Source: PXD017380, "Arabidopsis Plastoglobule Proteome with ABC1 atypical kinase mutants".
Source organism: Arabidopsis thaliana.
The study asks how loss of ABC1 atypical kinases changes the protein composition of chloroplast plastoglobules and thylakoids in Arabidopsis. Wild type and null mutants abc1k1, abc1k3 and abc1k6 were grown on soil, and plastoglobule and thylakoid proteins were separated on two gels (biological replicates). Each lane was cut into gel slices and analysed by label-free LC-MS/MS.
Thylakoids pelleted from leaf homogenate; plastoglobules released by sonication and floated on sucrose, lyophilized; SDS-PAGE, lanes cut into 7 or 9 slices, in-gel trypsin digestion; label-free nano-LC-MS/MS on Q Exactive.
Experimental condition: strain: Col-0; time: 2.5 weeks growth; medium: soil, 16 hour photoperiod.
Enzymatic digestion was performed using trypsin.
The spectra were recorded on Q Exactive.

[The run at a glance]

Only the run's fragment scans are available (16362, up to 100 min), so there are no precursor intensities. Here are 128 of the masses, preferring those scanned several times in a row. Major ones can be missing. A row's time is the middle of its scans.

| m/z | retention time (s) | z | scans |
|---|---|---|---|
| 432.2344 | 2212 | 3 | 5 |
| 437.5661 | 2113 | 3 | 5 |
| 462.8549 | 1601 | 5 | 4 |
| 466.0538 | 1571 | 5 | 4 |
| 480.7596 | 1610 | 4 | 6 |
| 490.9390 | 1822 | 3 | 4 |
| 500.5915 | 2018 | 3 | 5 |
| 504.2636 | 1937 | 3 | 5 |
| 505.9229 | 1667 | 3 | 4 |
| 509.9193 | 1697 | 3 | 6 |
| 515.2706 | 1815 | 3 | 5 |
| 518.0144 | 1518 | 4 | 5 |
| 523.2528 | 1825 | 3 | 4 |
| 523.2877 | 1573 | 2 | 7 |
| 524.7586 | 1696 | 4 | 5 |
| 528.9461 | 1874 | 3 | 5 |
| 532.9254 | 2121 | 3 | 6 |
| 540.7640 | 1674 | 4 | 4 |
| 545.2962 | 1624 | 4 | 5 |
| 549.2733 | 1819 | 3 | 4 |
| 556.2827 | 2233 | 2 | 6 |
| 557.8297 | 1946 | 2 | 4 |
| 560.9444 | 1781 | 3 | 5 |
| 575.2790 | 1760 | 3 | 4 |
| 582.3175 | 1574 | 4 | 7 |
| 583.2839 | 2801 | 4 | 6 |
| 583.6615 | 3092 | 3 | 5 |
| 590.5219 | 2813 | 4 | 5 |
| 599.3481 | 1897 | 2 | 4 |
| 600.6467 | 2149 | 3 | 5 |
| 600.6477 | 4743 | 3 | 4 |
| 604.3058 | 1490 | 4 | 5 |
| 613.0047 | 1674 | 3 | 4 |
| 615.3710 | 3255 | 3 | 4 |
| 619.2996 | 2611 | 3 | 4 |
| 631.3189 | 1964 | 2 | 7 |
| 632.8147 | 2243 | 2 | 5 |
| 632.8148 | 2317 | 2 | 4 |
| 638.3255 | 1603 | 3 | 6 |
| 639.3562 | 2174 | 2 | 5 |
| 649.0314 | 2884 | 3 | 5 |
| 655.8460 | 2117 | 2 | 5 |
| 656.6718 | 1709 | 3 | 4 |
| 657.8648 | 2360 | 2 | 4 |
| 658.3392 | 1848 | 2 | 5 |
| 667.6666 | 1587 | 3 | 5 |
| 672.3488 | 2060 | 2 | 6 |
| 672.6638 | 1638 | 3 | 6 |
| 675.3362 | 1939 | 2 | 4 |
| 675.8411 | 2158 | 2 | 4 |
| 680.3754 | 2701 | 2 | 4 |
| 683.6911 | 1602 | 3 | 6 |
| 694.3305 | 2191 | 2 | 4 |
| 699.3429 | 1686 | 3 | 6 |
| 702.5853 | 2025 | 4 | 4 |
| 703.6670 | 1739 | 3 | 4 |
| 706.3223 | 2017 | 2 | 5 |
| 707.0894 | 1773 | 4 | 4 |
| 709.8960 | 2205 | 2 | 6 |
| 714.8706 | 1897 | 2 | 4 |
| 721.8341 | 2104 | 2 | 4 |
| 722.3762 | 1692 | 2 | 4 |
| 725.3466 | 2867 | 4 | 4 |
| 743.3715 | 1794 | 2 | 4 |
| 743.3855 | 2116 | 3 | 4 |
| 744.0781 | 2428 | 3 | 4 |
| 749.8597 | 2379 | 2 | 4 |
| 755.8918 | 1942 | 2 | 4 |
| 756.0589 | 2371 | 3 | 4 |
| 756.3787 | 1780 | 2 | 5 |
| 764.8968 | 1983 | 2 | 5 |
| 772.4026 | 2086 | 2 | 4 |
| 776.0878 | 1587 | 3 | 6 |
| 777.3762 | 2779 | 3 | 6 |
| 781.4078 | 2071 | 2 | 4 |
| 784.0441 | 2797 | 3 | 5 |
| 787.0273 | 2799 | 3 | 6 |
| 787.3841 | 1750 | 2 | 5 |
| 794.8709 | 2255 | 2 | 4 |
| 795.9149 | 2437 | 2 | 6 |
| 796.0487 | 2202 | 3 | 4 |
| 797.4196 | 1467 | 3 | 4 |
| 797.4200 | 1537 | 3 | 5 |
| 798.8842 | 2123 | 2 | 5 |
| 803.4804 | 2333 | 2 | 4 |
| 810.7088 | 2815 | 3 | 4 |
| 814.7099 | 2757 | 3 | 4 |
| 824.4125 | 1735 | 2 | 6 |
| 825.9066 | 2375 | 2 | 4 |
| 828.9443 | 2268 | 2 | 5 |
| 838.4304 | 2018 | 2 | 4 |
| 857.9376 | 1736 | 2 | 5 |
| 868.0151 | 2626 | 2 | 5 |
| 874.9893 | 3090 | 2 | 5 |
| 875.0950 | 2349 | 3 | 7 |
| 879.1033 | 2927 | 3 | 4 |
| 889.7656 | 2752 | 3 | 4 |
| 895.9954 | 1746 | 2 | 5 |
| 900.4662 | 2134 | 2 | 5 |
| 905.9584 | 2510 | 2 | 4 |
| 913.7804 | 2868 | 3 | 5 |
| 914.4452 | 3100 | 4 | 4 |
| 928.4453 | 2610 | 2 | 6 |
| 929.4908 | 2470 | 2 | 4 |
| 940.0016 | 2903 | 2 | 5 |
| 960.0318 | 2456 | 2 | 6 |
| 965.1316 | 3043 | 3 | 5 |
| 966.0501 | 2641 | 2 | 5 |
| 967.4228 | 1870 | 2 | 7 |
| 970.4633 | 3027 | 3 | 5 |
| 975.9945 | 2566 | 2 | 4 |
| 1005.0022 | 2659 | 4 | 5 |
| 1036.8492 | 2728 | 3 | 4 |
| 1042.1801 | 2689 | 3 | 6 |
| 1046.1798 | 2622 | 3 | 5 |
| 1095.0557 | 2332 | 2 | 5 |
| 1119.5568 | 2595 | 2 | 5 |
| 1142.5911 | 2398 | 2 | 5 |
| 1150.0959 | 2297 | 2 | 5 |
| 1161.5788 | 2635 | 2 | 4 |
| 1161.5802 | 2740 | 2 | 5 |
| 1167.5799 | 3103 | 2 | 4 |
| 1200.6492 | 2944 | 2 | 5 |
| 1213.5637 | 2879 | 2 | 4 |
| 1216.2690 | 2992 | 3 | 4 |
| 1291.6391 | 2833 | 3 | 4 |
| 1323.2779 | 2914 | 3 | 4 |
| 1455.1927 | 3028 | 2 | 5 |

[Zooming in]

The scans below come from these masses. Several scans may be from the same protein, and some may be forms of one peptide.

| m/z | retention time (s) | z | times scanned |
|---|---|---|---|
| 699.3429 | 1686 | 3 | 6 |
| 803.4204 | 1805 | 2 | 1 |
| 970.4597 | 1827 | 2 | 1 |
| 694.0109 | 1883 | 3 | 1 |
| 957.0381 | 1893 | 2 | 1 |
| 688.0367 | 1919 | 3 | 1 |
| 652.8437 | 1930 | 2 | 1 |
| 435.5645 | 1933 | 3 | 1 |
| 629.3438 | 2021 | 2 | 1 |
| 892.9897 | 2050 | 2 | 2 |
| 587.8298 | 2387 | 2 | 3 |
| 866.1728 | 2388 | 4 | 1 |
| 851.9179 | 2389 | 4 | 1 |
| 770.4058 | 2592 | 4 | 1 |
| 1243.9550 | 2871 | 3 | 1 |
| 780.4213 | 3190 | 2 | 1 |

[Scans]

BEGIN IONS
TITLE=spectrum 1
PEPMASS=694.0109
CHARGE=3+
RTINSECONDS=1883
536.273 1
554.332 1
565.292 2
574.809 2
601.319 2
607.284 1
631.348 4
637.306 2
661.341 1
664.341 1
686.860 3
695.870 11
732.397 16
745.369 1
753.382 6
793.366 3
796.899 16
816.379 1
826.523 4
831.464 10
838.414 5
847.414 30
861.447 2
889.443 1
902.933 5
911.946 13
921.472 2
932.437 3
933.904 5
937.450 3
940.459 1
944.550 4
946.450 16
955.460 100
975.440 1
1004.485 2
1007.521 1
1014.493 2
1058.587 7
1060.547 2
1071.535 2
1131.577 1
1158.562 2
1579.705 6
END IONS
Annotation:
  574.809 y9 2+
  631.348 y10 2+ +L
  695.870 y11 2+ +E
  753.382 y12 2+ +D
  796.899 y13 2+ +S
  911.946 y15 2+ +ET
  955.460 y16 2+ +S
  637.306 y16 3+
  1060.547 y8-NH3
  1131.577 y9-NH3
  686.860 y11-H2O 2+
  838.414 y14-H2O 2+
  902.933 y15-H2O 2+
  946.450 y16-H2O 2+
Call: AVSETSDELAKWYGPDRR
Chance of being right: 90%
Runners-up: none close
Source protein: Chlorophyll a-b binding protein CP26, chloroplastic (LHCB5, Q9XF89)
Likely co-fragmented peptide: AAALNIVPTSTGAAK, charge 2, m/z 692.90; its peaks: b6 554.332, y8 732.397, y9 831.464, y10 944.550, y11 1058.587

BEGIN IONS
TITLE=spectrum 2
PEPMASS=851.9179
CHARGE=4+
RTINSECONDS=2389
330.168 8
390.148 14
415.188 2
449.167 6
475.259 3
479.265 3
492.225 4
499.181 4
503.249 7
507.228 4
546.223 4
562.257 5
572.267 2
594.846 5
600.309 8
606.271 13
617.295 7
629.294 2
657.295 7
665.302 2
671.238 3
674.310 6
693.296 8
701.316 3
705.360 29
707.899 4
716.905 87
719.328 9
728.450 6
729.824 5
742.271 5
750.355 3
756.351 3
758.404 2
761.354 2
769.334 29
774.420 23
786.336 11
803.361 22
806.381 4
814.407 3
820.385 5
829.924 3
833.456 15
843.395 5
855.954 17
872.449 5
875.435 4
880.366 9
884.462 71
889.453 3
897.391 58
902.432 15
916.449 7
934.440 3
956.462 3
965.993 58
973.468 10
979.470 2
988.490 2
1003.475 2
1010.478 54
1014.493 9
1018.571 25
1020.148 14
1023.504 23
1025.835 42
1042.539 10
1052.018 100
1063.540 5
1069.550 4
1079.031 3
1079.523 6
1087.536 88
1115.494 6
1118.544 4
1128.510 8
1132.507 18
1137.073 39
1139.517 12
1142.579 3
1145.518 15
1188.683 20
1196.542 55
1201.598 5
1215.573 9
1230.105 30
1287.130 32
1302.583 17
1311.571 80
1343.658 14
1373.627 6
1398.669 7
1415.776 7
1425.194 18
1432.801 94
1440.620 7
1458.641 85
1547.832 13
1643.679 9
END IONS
Annotation:
  479.265 y4
  705.360 y6 +PE
  833.456 y7 +K
  1018.571 y9 +GK
  1188.683 y11 +GL
  594.846 y11 2+
  1432.801 y13 +PF
  716.905 y13 2+
  1547.832 y14 +D
  774.420 y14 2+
  855.954 y15 2+ +Y
  884.462 y16 2+ +G
  965.993 y17 2+ +Y
  1023.504 y18 2+ +D
  1052.018 y19 2+ +G
  1087.536 y20 2+ +A
  1137.073 y21 2+ +V
  1201.598 y22 2+ +E
  1230.105 y23 2+ +G
  1287.130 y24 2+ +N
  1343.658 y25 2+ +L
  1425.194 y26 2+ +Y
  1025.835 y28 3+ +PE
  1063.540 y29 3+ +I
  330.168 b3 +SEI
  719.328 b6 +PEY
  1003.475 b9 +LNG
  1415.776 y13-NH3
  707.899 y13-H2O 2+
  1014.493 y18-H2O 2+
  1079.031 y20-NH3 2+
  701.316 b6-H2O
  814.407 b7-H2O
  1115.494 b10-NH3
  503.249 IPEY internal
  617.295 PEYLN internal
Call: SEIPEYLNGEVAGDYGYDPFGLGKKPENFAK
Chance of being right: 99%
Runners-up: none close
Source protein: Chlorophyll a-b binding protein CP26, chloroplastic (LHCB5, Q9XF89)
Likely co-fragmented peptide: MLFDGEIQYNMDAR, charge 2, m/z 851.88; its peaks: y4 492.225, b4 507.228, y5 606.271, b6 693.296, y6 769.334, b7 806.381, y7 897.391, b8 934.440, y8 1010.478, y9 1139.517, y10 1196.542, y11 1311.571, y12 1458.641

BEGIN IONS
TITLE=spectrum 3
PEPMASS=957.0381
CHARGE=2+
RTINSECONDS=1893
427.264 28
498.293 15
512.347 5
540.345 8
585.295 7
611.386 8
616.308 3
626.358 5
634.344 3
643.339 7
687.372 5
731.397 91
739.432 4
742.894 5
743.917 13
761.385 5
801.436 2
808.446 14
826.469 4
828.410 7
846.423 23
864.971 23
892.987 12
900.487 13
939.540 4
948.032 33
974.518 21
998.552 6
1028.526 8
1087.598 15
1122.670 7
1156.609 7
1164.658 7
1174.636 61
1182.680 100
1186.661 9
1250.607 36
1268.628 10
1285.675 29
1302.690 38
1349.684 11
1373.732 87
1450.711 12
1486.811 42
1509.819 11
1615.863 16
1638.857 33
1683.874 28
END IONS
Annotation:
  634.344 y5
  731.397 y6 +P
  846.423 y7 +D
  974.518 y8 +K
  1087.598 y9 +L
  1174.636 y10 +S
  1302.690 y11 +Q
  1373.732 y12 +A
  687.372 y12 2+
  1486.811 y13 +L
  743.917 y13 2+
  1615.863 y14 +E
  808.446 y14 2+
  864.971 y15 2+ +L
  900.487 y16 2+ +A
  540.345 b5
  611.386 b6 +A
  739.432 b7 +Q
  826.469 b8 +S
  939.540 b9 +L
  1182.680 b11 +KD
  1509.819 b14 +PTE
  1638.857 b15 +E
  828.410 y7-H2O
  1156.609 y10-H2O
  1285.675 y11-NH3
  643.339 y11-NH3 2+
  1164.658 b11-H2O
  512.347 a5
  948.032 parent-H2O 2+
Call: IALELAQSLKDPTEEKK
Chance of being right: 99%
Runners-up: none close
Source protein: Protein FLUORESCENT IN BLUE LIGHT, chloroplastic (FLU, Q940U6)

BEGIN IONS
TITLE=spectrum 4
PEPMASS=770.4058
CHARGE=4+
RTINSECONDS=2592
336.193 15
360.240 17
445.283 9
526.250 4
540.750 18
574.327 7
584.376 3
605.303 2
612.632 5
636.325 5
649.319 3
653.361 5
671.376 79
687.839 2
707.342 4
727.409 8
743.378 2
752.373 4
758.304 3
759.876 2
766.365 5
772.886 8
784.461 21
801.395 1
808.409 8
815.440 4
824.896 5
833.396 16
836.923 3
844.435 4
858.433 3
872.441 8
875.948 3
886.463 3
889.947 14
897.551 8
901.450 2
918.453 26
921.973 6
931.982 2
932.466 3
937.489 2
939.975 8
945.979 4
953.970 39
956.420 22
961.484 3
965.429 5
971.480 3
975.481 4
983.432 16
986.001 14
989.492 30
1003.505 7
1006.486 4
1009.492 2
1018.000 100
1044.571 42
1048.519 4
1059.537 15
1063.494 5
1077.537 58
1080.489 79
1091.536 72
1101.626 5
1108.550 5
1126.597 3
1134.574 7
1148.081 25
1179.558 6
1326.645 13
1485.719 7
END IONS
Annotation:
  445.283 y4
  574.327 y5 +E
  671.376 y6 +P
  336.193 y6 2+
  784.461 y7 +I
  897.551 y8 +I
  1101.626 y10 +GF
  752.373 b6
  759.876 b12 2+
  833.396 b13 2+ +M(ox)
  889.947 b14 2+ +L
  918.453 b15 2+ +G
  612.632 b15 3+
  953.970 b16 2+ +A
  636.325 b16 3+
  989.492 b17 2+ +A
  1018.000 b18 2+ +G
  1091.536 b19 2+ +F
  1148.081 b20 2+ +I
  653.361 y6-H2O
  824.896 b13-NH3 2+
  1009.492 b18-NH3 2+
Call: YQAFELIHARW(diox)AM(ox)LGAAGFIIPEALNK
Chance of being right: 80%
Runners-up: none close
Source protein: Chlorophyll a-b binding protein CP26, chloroplastic (LHCB5, Q9XF89), if the peptide is right

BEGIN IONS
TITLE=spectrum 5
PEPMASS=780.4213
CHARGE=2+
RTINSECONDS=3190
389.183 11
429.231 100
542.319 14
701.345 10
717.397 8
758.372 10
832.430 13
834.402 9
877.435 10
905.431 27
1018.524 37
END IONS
Annotation:
  429.231 y4
  542.319 y5 +I
  701.345 b7
  758.372 b8 +G
  905.431 b9 +F
  1018.524 b10 +I
  877.435 a9
Call: WAMLGAAGFIIPEAL
Chance of being right: 90%
Runners-up: none close
Source protein: Chlorophyll a-b binding protein CP26, chloroplastic (LHCB5, Q9XF89)

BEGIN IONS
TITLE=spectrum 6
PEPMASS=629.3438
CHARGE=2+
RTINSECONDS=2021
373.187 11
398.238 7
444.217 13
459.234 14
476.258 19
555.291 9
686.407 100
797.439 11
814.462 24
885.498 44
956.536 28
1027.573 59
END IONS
Annotation:
  686.407 y6
  814.462 y7 +Q
  885.498 y8 +A
  956.536 y9 +A
  1027.573 y10 +A
  459.234 y4-NH3
  797.439 y7-NH3
Call: MVAAAQPIPGFR
Chance of being right: 99%
Runners-up: none close
Source protein: peptidylprolyl isomerase (AN1_LOCUS9475, A0A654EXL8)

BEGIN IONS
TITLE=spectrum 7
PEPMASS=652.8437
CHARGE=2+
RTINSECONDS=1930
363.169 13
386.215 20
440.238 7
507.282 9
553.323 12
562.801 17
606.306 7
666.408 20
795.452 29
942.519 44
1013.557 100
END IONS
Annotation:
  440.238 y3 +H(cam)AR
  553.323 y4 +I
  666.408 y5 +L
  795.452 y6 +E
  942.519 y7 +F
  1013.557 y8 +A
  507.282 y8 2+
  363.169 b3 +YQA
  562.801 y9-NH3 2+
Call: YQAFELIH(cam)AR
Chance of being right: 70%
Runners-up: none close
Source protein: Chlorophyll a-b binding protein CP26, chloroplastic (LHCB5, Q9XF89), if the peptide is right

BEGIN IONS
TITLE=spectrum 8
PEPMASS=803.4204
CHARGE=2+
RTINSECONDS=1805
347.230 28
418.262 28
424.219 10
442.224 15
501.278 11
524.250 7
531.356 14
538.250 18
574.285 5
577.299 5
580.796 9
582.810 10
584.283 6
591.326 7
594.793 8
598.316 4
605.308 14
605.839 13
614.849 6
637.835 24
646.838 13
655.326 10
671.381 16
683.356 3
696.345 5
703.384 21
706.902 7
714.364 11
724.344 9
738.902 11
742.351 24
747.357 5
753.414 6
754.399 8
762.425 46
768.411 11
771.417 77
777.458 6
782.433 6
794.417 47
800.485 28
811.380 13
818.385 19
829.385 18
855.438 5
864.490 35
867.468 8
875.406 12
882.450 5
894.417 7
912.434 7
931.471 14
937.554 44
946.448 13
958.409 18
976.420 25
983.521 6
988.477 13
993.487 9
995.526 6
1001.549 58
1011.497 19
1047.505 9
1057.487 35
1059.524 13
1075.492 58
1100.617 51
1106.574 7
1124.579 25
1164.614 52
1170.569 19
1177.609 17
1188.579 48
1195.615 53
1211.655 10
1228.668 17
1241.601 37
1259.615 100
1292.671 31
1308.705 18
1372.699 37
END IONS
Annotation:
  347.230 y3 +ISK
  531.356 y5 +LA
  777.458 y7 +M(ox)V
  864.490 y8 +S
  1001.549 y9 +H
  501.278 y9 2+
  1164.614 y10 +Y
  582.810 y10 2+
  1292.671 y11 +Q
  646.838 y11 2+
  703.384 y12 2+ +I
  738.902 y13 2+ +A
  742.351 b6
  829.385 b7 +S
  976.420 b8 +M(ox)
  1075.492 b9 +V
  538.250 b9 2+
  1188.579 b10 +L
  594.793 b10 2+
  1259.615 b11 +A
  1372.699 b12 +I
  937.554 y9-CH4SO
  1100.617 y10-CH4SO
  1228.668 y11-CH4SO
  637.835 y11-H2O 2+
  671.381 y12-CH4SO 2+
  706.902 y13-CH4SO 2+
  424.219 b4-H2O
  724.344 b6-H2O
  811.380 b7-H2O
  958.409 b8-H2O
  1011.497 b9-CH4SO
  1057.487 b9-H2O
  1124.579 b10-CH4SO
  1170.569 b10-H2O
  1195.615 b11-CH4SO
  1241.601 b11-H2O
  1308.705 b12-CH4SO
  714.364 a6
  794.417 parent-H2O 2+
Call: EAIQYHSM(ox)VLAISK
Chance of being right: 99%
Runners-up: none close
Source protein: Protein FLUORESCENT IN BLUE LIGHT, chloroplastic (FLU, Q940U6)

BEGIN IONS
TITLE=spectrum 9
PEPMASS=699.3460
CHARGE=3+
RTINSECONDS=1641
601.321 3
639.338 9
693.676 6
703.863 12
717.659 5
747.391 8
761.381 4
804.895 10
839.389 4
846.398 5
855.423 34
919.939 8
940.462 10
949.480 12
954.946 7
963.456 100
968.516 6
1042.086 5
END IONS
Annotation:
  639.338 y10 2+
  703.863 y11 2+ +E
  761.381 y12 2+ +D
  804.895 y13 2+ +S
  855.423 y14 2+ +T
  919.939 y15 2+ +E
  963.456 y16 2+ +S
  846.398 y14-H2O 2+
  954.946 y16-NH3 2+
  693.676 parent-NH3 3+
Call: AVSETSDELAKW(ox)YGPDRR
Chance of being right: 25%
Runners-up: AVSETSDELAKWYGP(ox)DRR 5%
These differ only in where the modification sits.
Source protein: Chlorophyll a-b binding protein CP26, chloroplastic (LHCB5, Q9XF89), if the peptide is right

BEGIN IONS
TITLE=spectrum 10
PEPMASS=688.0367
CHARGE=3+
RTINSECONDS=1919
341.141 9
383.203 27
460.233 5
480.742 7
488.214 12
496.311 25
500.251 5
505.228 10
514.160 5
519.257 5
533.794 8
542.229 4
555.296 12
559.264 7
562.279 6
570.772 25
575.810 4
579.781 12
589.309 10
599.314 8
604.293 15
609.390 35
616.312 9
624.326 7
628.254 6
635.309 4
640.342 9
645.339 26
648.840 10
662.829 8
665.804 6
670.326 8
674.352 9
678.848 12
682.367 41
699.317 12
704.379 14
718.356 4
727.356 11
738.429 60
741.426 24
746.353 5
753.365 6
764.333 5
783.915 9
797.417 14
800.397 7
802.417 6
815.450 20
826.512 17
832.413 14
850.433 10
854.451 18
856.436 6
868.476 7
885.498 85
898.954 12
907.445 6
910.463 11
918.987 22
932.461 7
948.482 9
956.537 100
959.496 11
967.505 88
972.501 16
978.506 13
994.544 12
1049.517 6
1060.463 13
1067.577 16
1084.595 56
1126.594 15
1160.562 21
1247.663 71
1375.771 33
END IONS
Annotation:
  609.390 y5
  738.429 y6 +E
  885.498 y7 +F
  956.537 y8 +A
  1084.595 y9 +Q
  1247.663 y10 +Y
  624.326 y10 2+
  1375.771 y11 +K
  797.417 y13 2+ +FA
  854.451 y14 2+ +N
  918.987 y15 2+ +E
  967.505 y16 2+ +P
  645.339 y16 3+
  616.312 b5
  815.450 b7 +AK
  978.506 b8 +Y
  589.309 b10 2+ +QA
  662.829 b11 2+ +F
  727.356 b12 2+ +E
  783.915 b13 2+ +L
  868.476 y7-NH3
  1067.577 y9-NH3
  533.794 y9-H2O 2+
  910.463 y15-NH3 2+
  670.326 b6-NH3
  480.742 b8-H2O 2+
  1160.562 b10-NH3
  718.356 b12-H2O 2+
  682.367 parent-NH3 3+
  488.214 PENF internal
Call: KPENFAKYQAFELIHAR
Chance of being right: 99%
Runners-up: none close
Source protein: Chlorophyll a-b binding protein CP26, chloroplastic (LHCB5, Q9XF89)

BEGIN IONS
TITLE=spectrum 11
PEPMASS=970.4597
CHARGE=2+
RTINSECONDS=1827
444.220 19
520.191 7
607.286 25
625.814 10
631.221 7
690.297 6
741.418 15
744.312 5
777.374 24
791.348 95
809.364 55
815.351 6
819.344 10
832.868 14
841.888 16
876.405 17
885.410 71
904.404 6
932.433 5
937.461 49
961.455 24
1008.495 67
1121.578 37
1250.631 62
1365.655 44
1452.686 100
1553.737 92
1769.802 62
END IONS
Compared with scan 1, the neutral mass is about 140.11 Da lighter. Shifted by that mass, divided by the ion's charge: scan 1's y11 2+ to 625.814 (y10 2+ here), y15 2+ to 841.888 (y14 2+ here), y16 2+ to 885.410 (y15 2+ here).
Annotation:
  444.220 y4
  607.286 y5 +Y
  809.364 y6 +W(ox)
  937.461 y7 +K
  1008.495 y8 +A
  1121.578 y9 +L
  1250.631 y10 +E
  625.814 y10 2+
  1365.655 y11 +D
  1452.686 y12 +S
  841.888 y14 2+ +ET
  1769.802 y15 +S
  885.410 y15 2+
  690.297 b7
  819.344 b8 +E
  932.433 b9 +L
  1553.737 b14
  777.374 b14 2+
  791.348 y6-H2O
  876.405 y15-H2O 2+
  961.455 parent-H2O 2+
Call: AVSETSDELAKW(ox)YGPDR
Chance of being right: 90%
Runners-up: none close
Source protein: Chlorophyll a-b binding protein CP26, chloroplastic (LHCB5, Q9XF89)

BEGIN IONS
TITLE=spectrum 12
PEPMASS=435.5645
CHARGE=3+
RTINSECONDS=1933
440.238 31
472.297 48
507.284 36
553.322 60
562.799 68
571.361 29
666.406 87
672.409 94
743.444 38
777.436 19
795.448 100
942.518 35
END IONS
Annotation:
  440.238 y3 +H(cam)AR
  553.322 y4 +I
  666.406 y5 +L
  795.448 y6 +E
  942.518 y7 +F
  507.284 y8 2+ +A
  777.436 y6-H2O
  562.799 y9-NH3 2+
Call: YQAFELIH(cam)AR
Chance of being right: 70%
Runners-up: none close
Source protein: Chlorophyll a-b binding protein CP26, chloroplastic (LHCB5, Q9XF89), if the peptide is right

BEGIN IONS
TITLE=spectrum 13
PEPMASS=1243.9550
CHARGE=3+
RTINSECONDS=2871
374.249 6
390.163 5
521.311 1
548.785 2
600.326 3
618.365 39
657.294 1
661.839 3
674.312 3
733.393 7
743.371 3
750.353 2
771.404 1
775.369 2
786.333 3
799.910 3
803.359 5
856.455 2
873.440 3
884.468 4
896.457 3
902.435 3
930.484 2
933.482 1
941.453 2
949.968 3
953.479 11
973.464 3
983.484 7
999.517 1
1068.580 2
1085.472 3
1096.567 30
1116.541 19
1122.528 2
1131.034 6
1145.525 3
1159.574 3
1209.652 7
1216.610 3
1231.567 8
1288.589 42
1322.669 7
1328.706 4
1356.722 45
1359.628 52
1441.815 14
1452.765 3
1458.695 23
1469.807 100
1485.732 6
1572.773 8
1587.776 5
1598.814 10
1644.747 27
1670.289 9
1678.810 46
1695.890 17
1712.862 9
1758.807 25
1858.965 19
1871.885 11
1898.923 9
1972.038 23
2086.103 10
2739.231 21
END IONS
Annotation:
  521.311 y5
  618.365 y6 +P
  733.393 y7 +D
  896.457 y8 +Y
  953.479 y9 +G
  1116.541 y10 +Y
  1231.567 y11 +D
  1288.589 y12 +G
  1359.628 y13 +A
  1458.695 y14 +V
  1644.747 y16 +GE
  1758.807 y17 +N
  1871.885 y18 +L
  1131.034 y21 2+ +PEY
  1572.773 y29 2+
  374.249 b3 +IFL
  1356.722 b12
  1469.807 b13 +I
  1695.890 b15 +PE
  1858.965 b16 +Y
  1972.038 b17 +L
  2086.103 b18 +N
  1678.810 b30 2+
  1670.289 b30-NH3 2+
  1441.815 a13
Call: IFLPDGLLDRSEIPEYLNGEVAGDYGYDPFGLGK
Chance of being right: 99%
Runners-up: none close
Source protein: Chlorophyll a-b binding protein CP26, chloroplastic (LHCB5, Q9XF89)

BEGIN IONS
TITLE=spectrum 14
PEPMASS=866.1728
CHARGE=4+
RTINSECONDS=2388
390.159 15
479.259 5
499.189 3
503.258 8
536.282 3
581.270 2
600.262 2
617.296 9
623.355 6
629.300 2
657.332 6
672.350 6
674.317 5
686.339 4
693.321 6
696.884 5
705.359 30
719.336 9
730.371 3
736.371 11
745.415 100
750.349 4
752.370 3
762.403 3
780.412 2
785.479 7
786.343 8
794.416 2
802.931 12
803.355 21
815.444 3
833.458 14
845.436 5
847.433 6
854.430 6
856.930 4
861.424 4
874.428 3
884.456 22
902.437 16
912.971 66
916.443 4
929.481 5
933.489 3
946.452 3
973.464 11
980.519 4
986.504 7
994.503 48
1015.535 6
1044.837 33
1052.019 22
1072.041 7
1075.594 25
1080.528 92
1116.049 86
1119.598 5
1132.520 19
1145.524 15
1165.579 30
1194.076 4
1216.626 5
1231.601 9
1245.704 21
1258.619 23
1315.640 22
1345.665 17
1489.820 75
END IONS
Compared with scan 2, the neutral mass is about 57.02 Da heavier. The peaks in common include that scan's b6, y4, y6 and y7. Moved by the same mass, divided by the ion's charge: that scan's y9 to 1075.594, y11 to 1245.704, y11 2+ to 623.355, y13 to 1489.820, y13 2+ to 745.415.
Annotation:
  479.259 y4
  705.359 y6 +PE
  833.458 y7 +K
  1075.594 y9 +GK(cam)
  1245.704 y11 +GL
  623.355 y11 2+
  696.884 y12 2+ +F
  1489.820 y13 +P
  745.415 y13 2+
  802.931 y14 2+ +D
  884.456 y15 2+ +Y
  912.971 y16 2+ +G
  994.503 y17 2+ +Y
  1052.019 y18 2+ +D
  1080.528 y19 2+ +G
  1116.049 y20 2+ +A
  1165.579 y21 2+ +V
  1258.619 y23 2+ +GE
  1315.640 y24 2+ +N
  1044.837 y28 3+
  719.336 b6
  946.452 b8 +LN
  1132.520 b10 +GE
  1231.601 b11 +V
  815.444 y7-H2O
  794.416 y14-NH3 2+
  617.296 PEYLN internal
  674.317 PEYLNG internal
Call: SEIPEYLNGEVAGDYGYDPFGLGK(cam)KPENFAK
Chance of being right: 70%
Runners-up: none close
Source protein: Chlorophyll a-b binding protein CP26, chloroplastic (LHCB5, Q9XF89), if the peptide is right

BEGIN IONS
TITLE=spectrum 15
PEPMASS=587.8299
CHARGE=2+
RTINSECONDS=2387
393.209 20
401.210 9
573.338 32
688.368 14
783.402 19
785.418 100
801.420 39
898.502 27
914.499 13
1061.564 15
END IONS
Annotation:
  573.338 y5
  688.368 y6 +D
  801.420 y7 +P(ox)
  401.210 y7 2+
  914.499 y8 +L
  1061.564 y9 +F
  783.402 y7-H2O
Call: IFLP(ox)DGLLDR
Chance of being right: 75%
Runners-up: none close
Source protein: Chlorophyll a-b binding protein CP26, chloroplastic (LHCB5, Q9XF89), if the peptide is right

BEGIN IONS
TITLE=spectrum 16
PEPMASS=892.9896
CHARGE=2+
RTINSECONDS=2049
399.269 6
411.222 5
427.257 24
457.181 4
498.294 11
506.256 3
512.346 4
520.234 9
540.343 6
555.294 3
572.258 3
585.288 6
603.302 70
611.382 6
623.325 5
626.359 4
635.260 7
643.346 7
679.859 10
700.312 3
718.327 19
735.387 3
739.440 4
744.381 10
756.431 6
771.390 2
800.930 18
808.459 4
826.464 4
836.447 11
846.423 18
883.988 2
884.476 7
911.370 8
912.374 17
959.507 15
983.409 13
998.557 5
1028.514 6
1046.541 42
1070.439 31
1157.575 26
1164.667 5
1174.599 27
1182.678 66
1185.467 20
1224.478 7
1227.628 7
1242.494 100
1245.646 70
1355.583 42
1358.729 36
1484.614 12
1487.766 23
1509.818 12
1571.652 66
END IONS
Against scan 3, this peptide measures about 128.10 Da lighter. Shared peaks include scan 3's b5, b6, b7, b8, b11 and b14. Moved by the same mass: that scan's y5 to 506.256 (y4 here), y6 to 603.302 (y5 here), y7 to 718.327 (y6 here), y8 to 846.423 (y7 here), y9 to 959.507 (y8 here).
Annotation:
  506.256 y4
  603.302 y5 +P
  718.327 y6 +D
  846.423 y7 +K
  959.507 y8 +L
  1046.541 y9 +S
  1174.599 y10 +Q
  1245.646 y11 +A
  623.325 y11 2+
  1358.729 y12 +L
  679.859 y12 2+
  1487.766 y13 +E
  744.381 y13 2+
  800.930 y14 2+ +L
  836.447 y15 2+ +A
  427.257 b4
  540.343 b5 +L
  611.382 b6 +A
  739.440 b7 +Q
  826.464 b8 +S
  1182.678 b11 +LKD
  1509.818 b14 +PTE
  585.288 y5-H2O
  700.312 y6-H2O
  1028.514 y9-H2O
  1157.575 y10-NH3
  1227.628 y11-H2O
  735.387 y13-H2O 2+
  808.459 b8-H2O
  1164.667 b11-H2O
  512.346 a5
  883.988 parent-H2O 2+
  884.476 parent-NH3 2+
Call: IALELAQSLKDPTEEK
Chance of being right: 99%
Runners-up: none close
Source protein: Protein FLUORESCENT IN BLUE LIGHT, chloroplastic (FLU, Q940U6)

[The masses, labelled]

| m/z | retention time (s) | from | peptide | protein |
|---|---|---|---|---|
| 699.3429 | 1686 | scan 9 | AVSETSDELAKW(ox)YGPDRR (only a guess) | LHCB5, if the peptide is right |
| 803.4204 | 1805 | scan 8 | EAIQYHSM(ox)VLAISK | FLU |
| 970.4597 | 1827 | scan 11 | AVSETSDELAKW(ox)YGPDR | LHCB5 |
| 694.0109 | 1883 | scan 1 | AVSETSDELAKWYGPDRR | LHCB5 |
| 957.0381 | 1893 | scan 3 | IALELAQSLKDPTEEKK | FLU |
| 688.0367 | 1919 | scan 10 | KPENFAKYQAFELIHAR | LHCB5 |
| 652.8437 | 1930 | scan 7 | YQAFELIH(cam)AR (uncertain) | LHCB5, if the peptide is right |
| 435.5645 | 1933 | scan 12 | YQAFELIH(cam)AR (uncertain) | LHCB5, if the peptide is right |
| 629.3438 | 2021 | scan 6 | MVAAAQPIPGFR | peptidylprolyl isomerase (A0A654EXL8) |
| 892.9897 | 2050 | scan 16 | IALELAQSLKDPTEEK | FLU |
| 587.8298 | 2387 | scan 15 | IFLP(ox)DGLLDR (uncertain) | LHCB5, if the peptide is right |
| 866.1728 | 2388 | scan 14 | SEIPEYLNGEVAGDYGYDPFGLGK(cam)KPENFAK (uncertain) | LHCB5, if the peptide is right |
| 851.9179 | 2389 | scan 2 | SEIPEYLNGEVAGDYGYDPFGLGKKPENFAK | LHCB5 |
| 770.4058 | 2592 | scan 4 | YQAFELIHARW(diox)AM(ox)LGAAGFIIPEALNK (uncertain) | LHCB5, if the peptide is right |
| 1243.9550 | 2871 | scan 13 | IFLPDGLLDRSEIPEYLNGEVAGDYGYDPFGLGK | LHCB5 |
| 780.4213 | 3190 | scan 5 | WAMLGAAGFIIPEAL | LHCB5 |

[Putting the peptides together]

- Scans 1, 2, 5, 10, 11 and 13: 6 peptides of Chlorophyll a-b binding protein CP26, chloroplastic (LHCB5, Q9XF89). These scans cover residues 51-134 of its 280 residues. Scans 4, 7, 9, 12, 14 and 15 may belong here too.
- Scans 3, 8 and 16: 3 peptides of Protein FLUORESCENT IN BLUE LIGHT, chloroplastic (FLU, Q940U6). These scans cover residues 228-244 and 261-274 of its 316 residues.